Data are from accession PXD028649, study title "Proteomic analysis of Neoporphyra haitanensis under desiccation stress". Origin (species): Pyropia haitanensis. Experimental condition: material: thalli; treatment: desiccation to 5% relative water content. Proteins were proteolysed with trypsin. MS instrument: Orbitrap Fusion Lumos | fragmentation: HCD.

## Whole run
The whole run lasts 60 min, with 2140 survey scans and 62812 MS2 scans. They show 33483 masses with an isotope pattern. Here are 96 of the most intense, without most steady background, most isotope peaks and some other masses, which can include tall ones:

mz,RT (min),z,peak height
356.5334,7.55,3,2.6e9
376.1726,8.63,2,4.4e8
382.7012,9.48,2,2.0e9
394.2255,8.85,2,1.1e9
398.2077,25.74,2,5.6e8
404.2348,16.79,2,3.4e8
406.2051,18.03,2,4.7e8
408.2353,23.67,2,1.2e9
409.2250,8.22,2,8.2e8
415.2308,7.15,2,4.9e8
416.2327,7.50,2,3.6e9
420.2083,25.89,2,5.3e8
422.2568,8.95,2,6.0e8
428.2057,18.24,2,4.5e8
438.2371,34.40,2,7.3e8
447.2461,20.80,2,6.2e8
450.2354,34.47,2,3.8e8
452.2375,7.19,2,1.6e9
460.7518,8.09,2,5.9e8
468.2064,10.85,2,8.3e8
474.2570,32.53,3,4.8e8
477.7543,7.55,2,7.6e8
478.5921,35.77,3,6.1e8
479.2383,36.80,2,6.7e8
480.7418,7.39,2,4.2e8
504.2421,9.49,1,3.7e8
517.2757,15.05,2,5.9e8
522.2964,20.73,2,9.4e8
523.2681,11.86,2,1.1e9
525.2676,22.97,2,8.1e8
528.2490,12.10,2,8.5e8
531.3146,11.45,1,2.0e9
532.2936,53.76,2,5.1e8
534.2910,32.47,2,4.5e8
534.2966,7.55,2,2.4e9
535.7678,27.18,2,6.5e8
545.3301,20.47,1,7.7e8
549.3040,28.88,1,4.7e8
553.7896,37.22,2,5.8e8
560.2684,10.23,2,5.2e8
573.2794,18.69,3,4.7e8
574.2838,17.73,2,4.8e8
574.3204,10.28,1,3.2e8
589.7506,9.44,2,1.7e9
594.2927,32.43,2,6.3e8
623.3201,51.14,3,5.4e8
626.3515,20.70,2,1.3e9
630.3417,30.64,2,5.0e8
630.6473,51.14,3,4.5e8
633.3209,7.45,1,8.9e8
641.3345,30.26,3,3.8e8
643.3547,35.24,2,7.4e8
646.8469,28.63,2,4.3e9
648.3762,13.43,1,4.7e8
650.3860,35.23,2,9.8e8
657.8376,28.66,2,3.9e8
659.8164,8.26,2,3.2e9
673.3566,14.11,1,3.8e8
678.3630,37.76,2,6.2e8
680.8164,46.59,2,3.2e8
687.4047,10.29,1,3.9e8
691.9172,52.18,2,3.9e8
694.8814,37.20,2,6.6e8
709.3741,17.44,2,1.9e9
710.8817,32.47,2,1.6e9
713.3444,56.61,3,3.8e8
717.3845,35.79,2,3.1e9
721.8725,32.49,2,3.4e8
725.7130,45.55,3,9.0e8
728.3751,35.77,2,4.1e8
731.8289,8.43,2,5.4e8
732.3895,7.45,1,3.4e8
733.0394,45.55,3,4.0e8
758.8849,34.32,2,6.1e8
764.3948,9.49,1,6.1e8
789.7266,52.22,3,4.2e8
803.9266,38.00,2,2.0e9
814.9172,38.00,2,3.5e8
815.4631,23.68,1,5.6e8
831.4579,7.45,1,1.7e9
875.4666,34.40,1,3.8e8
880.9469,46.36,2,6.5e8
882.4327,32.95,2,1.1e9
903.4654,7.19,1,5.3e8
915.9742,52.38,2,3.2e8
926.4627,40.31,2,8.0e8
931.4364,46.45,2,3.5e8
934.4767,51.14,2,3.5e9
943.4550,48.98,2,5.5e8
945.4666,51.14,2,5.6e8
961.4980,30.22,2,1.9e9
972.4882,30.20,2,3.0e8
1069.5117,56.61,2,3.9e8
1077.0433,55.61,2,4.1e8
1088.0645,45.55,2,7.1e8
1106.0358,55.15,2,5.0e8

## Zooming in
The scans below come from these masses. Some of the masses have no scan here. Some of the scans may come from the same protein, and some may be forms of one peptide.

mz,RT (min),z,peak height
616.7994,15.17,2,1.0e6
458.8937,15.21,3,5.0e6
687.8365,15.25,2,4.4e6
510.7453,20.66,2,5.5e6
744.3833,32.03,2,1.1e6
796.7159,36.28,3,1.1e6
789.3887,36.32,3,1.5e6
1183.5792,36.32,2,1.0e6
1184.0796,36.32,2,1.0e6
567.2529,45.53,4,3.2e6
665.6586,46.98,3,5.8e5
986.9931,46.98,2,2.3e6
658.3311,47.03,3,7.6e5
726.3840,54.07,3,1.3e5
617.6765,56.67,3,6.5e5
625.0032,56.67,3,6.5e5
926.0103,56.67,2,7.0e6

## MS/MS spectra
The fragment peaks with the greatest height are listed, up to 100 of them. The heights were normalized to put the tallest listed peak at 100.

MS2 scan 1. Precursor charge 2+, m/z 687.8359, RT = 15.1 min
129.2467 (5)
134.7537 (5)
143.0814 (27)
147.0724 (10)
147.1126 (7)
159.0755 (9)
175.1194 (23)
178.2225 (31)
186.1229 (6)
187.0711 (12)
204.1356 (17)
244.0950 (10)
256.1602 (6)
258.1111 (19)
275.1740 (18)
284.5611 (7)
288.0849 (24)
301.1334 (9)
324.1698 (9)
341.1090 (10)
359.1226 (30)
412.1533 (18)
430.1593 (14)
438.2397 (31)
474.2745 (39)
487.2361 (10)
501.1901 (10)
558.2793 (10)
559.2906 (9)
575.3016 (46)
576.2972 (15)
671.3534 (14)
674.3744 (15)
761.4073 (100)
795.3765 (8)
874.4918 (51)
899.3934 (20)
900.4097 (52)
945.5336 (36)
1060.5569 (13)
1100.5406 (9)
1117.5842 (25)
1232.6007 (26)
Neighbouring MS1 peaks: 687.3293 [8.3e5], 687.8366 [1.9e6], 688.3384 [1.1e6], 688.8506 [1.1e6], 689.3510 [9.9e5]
Sequences that fit:
1. AADGDAISVHYAGK - 0.99
Annotation: 143.0814 b2, 147.1126 y1, 204.1356 y2, 244.0950 int ADG, 258.1111 b3, 275.1740 y3, 288.0849 int DGD, 301.1334 int HY, 324.1698 int SVH, 359.1226 int ADGD, 412.1533 b5-H2O, 430.1593 b5, 438.2397 y4, 487.2361 int SVHY, 501.1901 b6, 558.2793 y5-NH3, 559.2906 y11++, 575.3016 y5, 674.3744 y6, 761.4073 y7, 874.4918 y8, 945.5336 y9, 1060.5569 y10, 1100.5406 y11-NH3, 1117.5842 y11, 1232.6007 y12

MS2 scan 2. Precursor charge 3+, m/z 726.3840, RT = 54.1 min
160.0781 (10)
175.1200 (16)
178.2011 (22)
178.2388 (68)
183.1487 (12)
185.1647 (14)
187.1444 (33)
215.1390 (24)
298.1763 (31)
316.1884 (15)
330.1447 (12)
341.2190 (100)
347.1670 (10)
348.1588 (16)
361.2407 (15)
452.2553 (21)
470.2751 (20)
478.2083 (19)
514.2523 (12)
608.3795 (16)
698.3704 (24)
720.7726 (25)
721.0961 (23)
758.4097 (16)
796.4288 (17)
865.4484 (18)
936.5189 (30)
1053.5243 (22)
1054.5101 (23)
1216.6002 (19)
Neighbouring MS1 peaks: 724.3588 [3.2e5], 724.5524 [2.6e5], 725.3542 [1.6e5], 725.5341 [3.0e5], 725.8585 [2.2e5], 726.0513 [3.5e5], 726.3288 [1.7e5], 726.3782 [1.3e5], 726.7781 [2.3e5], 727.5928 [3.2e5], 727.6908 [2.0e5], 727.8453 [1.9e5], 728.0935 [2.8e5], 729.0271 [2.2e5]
Sequences that fit:
1. TLTIPYSLAYGEAGMGPIPPK selected as M+1 - 0.90
Annotation: 187.1444 a2, 215.1390 b2, 298.1763 b3-H2O, 316.1884 b3, 341.2190 y3, 608.3795 y6, 758.4097 b7-H2O, 796.4288 y8, 865.4484 y17-H2O++, 1053.5243 y11, 1216.6002 y12

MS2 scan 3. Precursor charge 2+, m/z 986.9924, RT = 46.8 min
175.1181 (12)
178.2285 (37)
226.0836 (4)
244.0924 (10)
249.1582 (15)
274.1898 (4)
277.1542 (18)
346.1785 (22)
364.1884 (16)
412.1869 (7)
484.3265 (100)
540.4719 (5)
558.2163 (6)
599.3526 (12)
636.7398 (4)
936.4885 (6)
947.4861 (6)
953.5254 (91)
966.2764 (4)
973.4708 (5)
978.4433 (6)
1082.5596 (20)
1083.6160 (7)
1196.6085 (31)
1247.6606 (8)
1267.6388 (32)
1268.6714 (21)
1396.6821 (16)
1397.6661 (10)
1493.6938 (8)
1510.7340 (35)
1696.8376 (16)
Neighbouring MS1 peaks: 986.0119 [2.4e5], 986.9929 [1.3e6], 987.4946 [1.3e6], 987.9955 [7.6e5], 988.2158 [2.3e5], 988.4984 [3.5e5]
Sequences that fit:
1. IYSVNEANEPAWDPVLR - 0.99
Annotation: 175.1181 y1, 226.0836 int NE-H2O, 244.0924 int NE, 249.1582 a2, 277.1542 b2, 346.1785 b3-H2O, 364.1884 b3, 412.1869 int ANEP, 484.3265 y4, 599.3526 y5, 936.4885 y8-NH3, 953.5254 y8, 1082.5596 y9, 1196.6085 y10, 1267.6388 y11, 1396.6821 y12, 1493.6938 y13-NH3, 1510.7340 y13, 1696.8376 y15

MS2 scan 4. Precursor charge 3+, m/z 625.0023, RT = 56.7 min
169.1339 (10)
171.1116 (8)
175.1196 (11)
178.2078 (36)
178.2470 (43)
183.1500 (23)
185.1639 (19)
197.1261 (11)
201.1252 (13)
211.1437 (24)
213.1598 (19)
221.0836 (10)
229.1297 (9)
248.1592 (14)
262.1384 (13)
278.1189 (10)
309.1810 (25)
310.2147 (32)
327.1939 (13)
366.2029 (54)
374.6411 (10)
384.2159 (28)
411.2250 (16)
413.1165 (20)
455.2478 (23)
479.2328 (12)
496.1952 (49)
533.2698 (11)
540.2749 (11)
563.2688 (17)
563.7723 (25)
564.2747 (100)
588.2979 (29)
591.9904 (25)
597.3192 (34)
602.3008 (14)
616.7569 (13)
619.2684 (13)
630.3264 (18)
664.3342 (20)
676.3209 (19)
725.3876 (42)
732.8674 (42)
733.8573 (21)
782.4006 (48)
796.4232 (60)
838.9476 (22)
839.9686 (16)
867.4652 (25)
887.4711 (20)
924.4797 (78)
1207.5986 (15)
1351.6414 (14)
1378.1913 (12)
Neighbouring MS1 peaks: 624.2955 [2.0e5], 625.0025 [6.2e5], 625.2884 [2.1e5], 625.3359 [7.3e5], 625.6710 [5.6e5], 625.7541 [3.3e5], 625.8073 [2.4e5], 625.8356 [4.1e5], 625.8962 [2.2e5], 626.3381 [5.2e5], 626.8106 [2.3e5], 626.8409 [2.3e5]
Sequences that fit:
1. VPLVLGSPEDVQELLDK with a sodium ion in place of a proton (+21.982 Da); the site is not settled - 0.90
Annotation: 169.1339 a2, 197.1261 b2, 262.1384 y2, 309.1810 y5++, 310.2147 b3, 676.3209 y12++, 732.8674 y13++, 782.4006 y14++, 838.9476 y15++, 887.4711 y16++, 1207.5986 y10, 1351.6414 y12

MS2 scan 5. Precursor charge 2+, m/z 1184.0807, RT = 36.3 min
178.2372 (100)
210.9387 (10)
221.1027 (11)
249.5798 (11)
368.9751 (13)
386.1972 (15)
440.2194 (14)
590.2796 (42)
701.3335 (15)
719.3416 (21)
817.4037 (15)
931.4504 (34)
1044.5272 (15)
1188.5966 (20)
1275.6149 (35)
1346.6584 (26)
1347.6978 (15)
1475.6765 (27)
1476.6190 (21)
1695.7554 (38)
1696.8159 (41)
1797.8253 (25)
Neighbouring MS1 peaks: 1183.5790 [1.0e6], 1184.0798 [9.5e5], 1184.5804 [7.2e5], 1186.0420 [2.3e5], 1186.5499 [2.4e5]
Sequences that fit:
1. AGITNLTGYEASGSINVQGEEQK selected as M+1 - 0.90
Annotation: 386.1972 y3-H2O, 440.2194 b5-NH3, 590.2796 y5, 817.4037 y7, 931.4504 y8, 1044.5272 y9, 1188.5966 y11, 1275.6149 y12, 1346.6584 y13, 1475.6765 y14, 1695.7554 y16

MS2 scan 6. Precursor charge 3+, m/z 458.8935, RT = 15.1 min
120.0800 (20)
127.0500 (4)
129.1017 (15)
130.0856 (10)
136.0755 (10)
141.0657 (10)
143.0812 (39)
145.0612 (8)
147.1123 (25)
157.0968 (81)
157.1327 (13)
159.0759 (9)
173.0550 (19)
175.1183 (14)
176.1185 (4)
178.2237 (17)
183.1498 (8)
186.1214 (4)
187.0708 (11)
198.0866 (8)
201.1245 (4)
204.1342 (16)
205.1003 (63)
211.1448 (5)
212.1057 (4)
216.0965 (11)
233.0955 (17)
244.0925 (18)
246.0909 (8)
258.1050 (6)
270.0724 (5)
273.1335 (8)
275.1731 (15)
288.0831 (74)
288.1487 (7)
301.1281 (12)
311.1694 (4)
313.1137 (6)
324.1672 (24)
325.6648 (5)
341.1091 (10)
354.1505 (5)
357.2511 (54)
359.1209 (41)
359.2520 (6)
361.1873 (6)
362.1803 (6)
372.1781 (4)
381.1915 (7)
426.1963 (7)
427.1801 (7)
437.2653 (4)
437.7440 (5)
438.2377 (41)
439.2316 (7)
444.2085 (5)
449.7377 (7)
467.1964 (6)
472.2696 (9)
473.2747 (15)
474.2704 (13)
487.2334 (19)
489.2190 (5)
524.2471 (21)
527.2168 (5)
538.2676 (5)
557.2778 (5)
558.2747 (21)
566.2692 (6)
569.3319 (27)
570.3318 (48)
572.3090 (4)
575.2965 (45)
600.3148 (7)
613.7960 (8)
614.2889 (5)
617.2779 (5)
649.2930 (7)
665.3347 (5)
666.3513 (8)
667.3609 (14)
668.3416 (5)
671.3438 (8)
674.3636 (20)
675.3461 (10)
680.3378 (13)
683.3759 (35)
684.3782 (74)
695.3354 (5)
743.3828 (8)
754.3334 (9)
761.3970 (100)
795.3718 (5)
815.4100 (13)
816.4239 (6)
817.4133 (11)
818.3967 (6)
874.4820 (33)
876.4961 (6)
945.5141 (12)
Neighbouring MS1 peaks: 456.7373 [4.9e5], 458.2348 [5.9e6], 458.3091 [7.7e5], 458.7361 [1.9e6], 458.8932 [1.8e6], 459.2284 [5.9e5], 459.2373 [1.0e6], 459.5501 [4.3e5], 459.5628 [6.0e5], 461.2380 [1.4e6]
Same neutral mass as scan 1, in a different charge state and at about the same time. Recurring here: scan 1's y2, y3, y4, y5, y6, y7, y8 and y9.
Sequences that fit:
1. AADGDAISVHYAGK - 0.99
Annotation: 129.1017 y1-H2O, 130.0856 y1-NH3, 136.0755 Y immonium, 143.0812 b2, 147.1123 y1, 204.1342 y2, 244.0925 int ADG, 258.1050 b3, 275.1731 y3, 288.0831 int DGD, 288.1487 y5++, 324.1672 int SVH, 359.1209 int ADGD, 437.7440 y8++, 438.2377 y4, 487.2334 int SVHY, 558.2747 y5-NH3, 575.2965 y5, 614.2889 b7, 674.3636 y6, 743.3828 y7-H2O, 761.3970 y7, 874.4820 y8, 945.5141 y9

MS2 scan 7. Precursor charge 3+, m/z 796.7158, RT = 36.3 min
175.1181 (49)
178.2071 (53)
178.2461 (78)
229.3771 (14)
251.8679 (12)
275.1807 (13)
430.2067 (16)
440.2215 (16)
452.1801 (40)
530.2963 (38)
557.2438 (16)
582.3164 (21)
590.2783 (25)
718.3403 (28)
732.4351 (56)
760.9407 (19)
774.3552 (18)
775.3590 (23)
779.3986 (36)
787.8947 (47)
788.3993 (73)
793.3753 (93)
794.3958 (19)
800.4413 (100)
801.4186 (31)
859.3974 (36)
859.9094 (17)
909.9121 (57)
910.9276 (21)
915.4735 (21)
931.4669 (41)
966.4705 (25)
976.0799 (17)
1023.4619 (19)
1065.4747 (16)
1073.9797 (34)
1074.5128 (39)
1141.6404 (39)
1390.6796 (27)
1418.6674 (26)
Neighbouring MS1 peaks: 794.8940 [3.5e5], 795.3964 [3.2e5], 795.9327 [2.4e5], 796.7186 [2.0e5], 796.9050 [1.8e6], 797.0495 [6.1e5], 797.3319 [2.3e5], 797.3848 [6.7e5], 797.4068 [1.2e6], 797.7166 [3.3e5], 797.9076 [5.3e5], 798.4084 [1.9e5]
Sequences that fit:
1. AGITNLTGYEASGSINVQGEEQK and a sodium ion in place of a proton (+21.982 Da), position not fixed by the fragments - 0.40
Annotation: 440.2215 b5-NH3, 590.2783 y5, 718.3403 y6, 859.3974 y16++, 909.9121 y17++, 966.4705 y18++, 1023.4619 y19++, 1065.4747 y20-NH3++, 1073.9797 y20++

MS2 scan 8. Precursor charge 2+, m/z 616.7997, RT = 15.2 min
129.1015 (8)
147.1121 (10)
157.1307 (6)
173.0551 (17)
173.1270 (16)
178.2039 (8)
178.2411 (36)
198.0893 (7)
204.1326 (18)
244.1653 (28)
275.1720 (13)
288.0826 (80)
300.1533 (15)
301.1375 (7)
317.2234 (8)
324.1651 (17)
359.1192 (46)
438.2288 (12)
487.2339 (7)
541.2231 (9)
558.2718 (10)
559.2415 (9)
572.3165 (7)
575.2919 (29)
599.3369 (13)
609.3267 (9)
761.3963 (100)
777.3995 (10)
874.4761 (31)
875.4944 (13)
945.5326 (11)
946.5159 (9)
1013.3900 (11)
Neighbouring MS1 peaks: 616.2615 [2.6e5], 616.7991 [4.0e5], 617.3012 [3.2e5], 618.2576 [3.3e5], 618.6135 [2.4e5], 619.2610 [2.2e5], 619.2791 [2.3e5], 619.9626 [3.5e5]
Relative to scan 1, the neutral mass is about 142.07 Da lighter. Shared peaks include scan 1's y1, y2, y3, y4, y5, y7, y8 and y9. Shifted by that mass: scan 1's b5 to 288.0826 (b3 here), b6 to 359.1192 (b4 here).
Sequences that fit:
1. DGDAISVHYAGK - 0.99
Annotation: 129.1015 y1-H2O, 147.1121 y1, 173.0551 b2, 204.1326 y2, 275.1720 y3, 288.0826 b3, 300.1533 int DAI, 324.1651 int SVH, 359.1192 b4, 438.2288 y4, 541.2231 b6-H2O, 558.2718 y5-NH3, 559.2415 b6, 575.2919 y5, 761.3963 y7, 874.4761 y8, 945.5326 y9

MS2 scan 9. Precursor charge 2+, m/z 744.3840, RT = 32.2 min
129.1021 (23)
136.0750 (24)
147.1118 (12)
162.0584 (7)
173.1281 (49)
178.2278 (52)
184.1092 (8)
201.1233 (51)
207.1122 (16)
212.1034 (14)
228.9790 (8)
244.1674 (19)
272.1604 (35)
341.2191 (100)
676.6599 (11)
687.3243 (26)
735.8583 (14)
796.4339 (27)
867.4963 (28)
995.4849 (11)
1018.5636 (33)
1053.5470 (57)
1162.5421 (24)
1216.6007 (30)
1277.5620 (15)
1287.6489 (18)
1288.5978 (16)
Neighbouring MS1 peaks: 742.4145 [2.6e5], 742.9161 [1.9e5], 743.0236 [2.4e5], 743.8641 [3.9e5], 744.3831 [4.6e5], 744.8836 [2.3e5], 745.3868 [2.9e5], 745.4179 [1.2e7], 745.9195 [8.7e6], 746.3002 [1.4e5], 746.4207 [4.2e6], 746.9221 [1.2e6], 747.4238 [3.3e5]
Sequences that fit:
1. SLAYGEAGMGPIPPK - 0.99
Annotation: 129.1021 y1-H2O, 136.0750 Y immonium, 147.1118 y1, 173.1281 a2, 201.1233 b2, 244.1674 y2, 272.1604 b3, 341.2191 y3, 735.8583 p-NH3++, 796.4339 y8, 1053.5470 y11, 1216.6007 y12, 1287.6489 y13

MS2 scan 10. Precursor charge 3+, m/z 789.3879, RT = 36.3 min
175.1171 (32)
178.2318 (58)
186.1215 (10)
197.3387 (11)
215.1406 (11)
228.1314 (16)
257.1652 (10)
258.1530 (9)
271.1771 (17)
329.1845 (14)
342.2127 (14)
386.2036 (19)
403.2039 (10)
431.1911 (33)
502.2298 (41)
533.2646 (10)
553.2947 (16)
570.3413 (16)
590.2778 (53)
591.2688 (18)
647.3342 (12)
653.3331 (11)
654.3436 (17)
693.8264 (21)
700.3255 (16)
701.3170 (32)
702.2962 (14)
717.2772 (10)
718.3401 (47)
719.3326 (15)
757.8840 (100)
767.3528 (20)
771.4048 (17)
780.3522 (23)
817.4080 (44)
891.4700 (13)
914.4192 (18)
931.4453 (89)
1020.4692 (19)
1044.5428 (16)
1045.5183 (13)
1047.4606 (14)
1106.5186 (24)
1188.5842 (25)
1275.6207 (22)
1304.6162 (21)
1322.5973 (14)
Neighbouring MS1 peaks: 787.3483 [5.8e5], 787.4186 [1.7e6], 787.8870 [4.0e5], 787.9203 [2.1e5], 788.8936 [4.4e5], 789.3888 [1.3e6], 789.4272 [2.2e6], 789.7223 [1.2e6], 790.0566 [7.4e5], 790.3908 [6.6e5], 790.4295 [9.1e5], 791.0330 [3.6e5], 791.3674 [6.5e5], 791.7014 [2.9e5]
Sequences that fit:
1. AGITNLTGYEASGSINVQGEEQK - 0.90
Annotation: 215.1406 int IT, 329.1845 int ITN, 386.2036 y3-H2O, 533.2646 y4, 553.2947 b6-NH3, 590.2778 y5, 654.3436 b7-NH3, 700.3255 y6-H2O, 701.3170 y6-NH3, 718.3401 y6, 817.4080 y7, 891.4700 b9, 914.4192 y8-NH3, 931.4453 y8, 1044.5428 y9, 1188.5842 y11, 1275.6207 y12, 1304.6162 b14-H2O, 1322.5973 b14

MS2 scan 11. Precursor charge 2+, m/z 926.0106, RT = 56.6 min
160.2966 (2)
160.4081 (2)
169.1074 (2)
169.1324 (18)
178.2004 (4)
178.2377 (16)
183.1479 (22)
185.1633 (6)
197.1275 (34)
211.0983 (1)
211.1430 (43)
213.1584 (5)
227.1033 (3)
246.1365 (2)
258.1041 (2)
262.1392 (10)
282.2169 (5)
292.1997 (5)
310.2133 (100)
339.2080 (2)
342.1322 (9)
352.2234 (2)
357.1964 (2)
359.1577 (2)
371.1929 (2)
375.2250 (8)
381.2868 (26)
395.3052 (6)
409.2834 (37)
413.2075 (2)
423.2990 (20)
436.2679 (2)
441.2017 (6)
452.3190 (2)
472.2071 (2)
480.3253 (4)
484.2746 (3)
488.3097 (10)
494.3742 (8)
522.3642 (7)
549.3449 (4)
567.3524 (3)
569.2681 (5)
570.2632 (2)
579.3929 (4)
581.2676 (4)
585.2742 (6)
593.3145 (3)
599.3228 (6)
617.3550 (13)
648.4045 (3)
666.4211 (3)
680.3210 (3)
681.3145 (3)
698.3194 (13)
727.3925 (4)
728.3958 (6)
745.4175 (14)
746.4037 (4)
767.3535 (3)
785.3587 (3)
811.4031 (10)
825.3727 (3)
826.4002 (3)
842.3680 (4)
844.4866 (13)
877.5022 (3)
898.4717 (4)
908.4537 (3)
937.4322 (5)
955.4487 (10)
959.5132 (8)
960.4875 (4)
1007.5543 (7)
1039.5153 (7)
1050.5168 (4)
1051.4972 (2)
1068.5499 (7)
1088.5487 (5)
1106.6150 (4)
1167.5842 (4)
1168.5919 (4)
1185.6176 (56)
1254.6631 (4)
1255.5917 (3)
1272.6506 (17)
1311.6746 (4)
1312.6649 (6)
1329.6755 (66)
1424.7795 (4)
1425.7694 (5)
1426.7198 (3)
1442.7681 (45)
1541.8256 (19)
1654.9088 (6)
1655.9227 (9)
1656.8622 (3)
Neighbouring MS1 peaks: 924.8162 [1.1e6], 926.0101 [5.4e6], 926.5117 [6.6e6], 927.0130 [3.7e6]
Compared with scan 4, this peptide measures about 21.98 Da lighter. Shared peaks include that scan's b2, b3 and y2. Moved by the same mass: that scan's y10 to 1185.6176, y12 to 1329.6755.
Sequences that fit:
1. VPLVLGSPEDVQELLDK - 0.99
Annotation: 169.1324 a2, 197.1275 b2, 227.1033 int PE, 262.1392 y2, 282.2169 a3, 292.1997 b3-H2O, 310.2133 b3, 342.1322 int PED, 371.1929 int QEL, 375.2250 y3, 381.2868 a4, 409.2834 b4, 423.2990 int PLVL, 441.2017 int PEDV, 472.2071 int EDVQ, 480.3253 int PLVLG, 488.3097 y4, 494.3742 a5, 522.3642 b5, 567.3524 int PLVLGS, 579.3929 b6, 593.3145 y10++, 617.3550 y5, 648.4045 b7-H2O, 666.4211 b7, 727.3925 y6-H2O, 728.3958 y6-NH3, 745.4175 y6, 844.4866 y7, 959.5132 y8, 1007.5543 b10, 1088.5487 y9, 1106.6150 b11, 1167.5842 y10-H2O, 1168.5919 y10-NH3, 1185.6176 y10, 1255.5917 y11-NH3, 1272.6506 y11, 1311.6746 y12-H2O, 1329.6755 y12, 1442.7681 y13, 1541.8256 y14, 1654.9088 y15, 1655.9227 y15 M+1

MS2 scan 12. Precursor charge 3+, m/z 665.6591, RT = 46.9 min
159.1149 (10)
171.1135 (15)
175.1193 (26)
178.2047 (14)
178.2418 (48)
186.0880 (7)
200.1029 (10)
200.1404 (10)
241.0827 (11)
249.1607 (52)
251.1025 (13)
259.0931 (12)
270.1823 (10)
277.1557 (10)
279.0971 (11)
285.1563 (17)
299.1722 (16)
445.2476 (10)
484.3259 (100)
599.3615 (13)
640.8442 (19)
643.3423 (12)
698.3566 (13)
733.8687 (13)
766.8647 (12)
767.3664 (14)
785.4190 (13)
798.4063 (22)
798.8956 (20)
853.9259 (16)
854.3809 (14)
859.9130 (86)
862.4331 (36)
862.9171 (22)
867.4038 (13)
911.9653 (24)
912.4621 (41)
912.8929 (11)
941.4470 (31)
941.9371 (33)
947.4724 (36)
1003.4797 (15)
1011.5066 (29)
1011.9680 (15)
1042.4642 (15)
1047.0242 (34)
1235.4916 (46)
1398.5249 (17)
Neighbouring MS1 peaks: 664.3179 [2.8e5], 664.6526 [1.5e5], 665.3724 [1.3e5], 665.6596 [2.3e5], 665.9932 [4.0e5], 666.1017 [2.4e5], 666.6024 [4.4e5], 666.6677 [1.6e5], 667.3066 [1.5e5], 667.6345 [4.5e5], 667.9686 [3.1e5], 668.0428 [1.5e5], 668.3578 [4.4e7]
Relative to scan 3, the neutral mass is about 21.99 Da heavier. Recurring here: scan 3's b2, y1, y4 and y5.
Sequences that fit:
1. IYSVNEANEPAWDPVLR with a sodium ion in place of a proton (+21.982 Da) (unlocalised) - 0.90
Annotation: 175.1193 y1, 249.1607 a2, 277.1557 b2, 445.2476 b4-H2O, 484.3259 y4, 599.3615 y5, 766.8647 y13++, 767.3664 y13++ M+1, 859.9130 y15++, 941.4470 y16++, 1042.4642 b9

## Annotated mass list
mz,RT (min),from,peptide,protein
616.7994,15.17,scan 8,DGDAISVHYAGK,Uncharacterized protein (A0ACC3C9Q3)
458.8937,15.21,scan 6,AADGDAISVHYAGK,Uncharacterized protein (A0ACC3C9Q3)
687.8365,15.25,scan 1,AADGDAISVHYAGK,Uncharacterized protein (A0ACC3C9Q3)
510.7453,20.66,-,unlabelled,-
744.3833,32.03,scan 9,SLAYGEAGMGPIPPK,Uncharacterized protein (A0ACC3C9Q3)
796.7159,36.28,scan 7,AGITNLTGYEASGSINVQGEEQK with a sodium ion in place of a proton (+21.982 Da); the site is not settled (only a guess),"fructose-bisphosphatase (K7WMY0), if the peptide is right"
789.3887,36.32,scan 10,AGITNLTGYEASGSINVQGEEQK,fructose-bisphosphatase (K7WMY0)
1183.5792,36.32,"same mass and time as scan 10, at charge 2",AGITNLTGYEASGSINVQGEEQK,fructose-bisphosphatase (K7WMY0)
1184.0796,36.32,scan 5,AGITNLTGYEASGSINVQGEEQK selected as M+1,fructose-bisphosphatase (K7WMY0)
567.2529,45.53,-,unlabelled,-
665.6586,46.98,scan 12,"IYSVNEANEPAWDPVLR, carrying a sodium ion in place of a proton (+21.982 Da) at an undetermined site",fructose-bisphosphatase (K7WMY0)
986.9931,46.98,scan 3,IYSVNEANEPAWDPVLR,fructose-bisphosphatase (K7WMY0)
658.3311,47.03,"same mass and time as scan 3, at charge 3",IYSVNEANEPAWDPVLR,fructose-bisphosphatase (K7WMY0)
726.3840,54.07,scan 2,TLTIPYSLAYGEAGMGPIPPK selected as M+1,Uncharacterized protein (A0ACC3C9Q3)
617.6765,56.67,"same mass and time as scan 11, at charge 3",VPLVLGSPEDVQELLDK,fructose-bisphosphatase (K7WMY0)
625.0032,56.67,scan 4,VPLVLGSPEDVQELLDK with a sodium ion in place of a proton (+21.982 Da) (unlocalised),fructose-bisphosphatase (K7WMY0)
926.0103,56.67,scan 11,VPLVLGSPEDVQELLDK,fructose-bisphosphatase (K7WMY0)

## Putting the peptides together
- Scans 1, 2, 6, 8 and 9: 4 peptides of Uncharacterized protein (I4F81_009048, A0ACC3C9Q3, Pyropia yezoensis). These scans cover residues 107-120 and 164-184 of its 208 residues.
- Scans 3, 4, 5, 10, 11 and 12: 3 peptides of fructose-bisphosphatase (K7WMY0, Pyropia haitanensis). These scans cover residues 110-132, 283-299 and 390-406 of its 412 residues. Scan 7 may belong here too.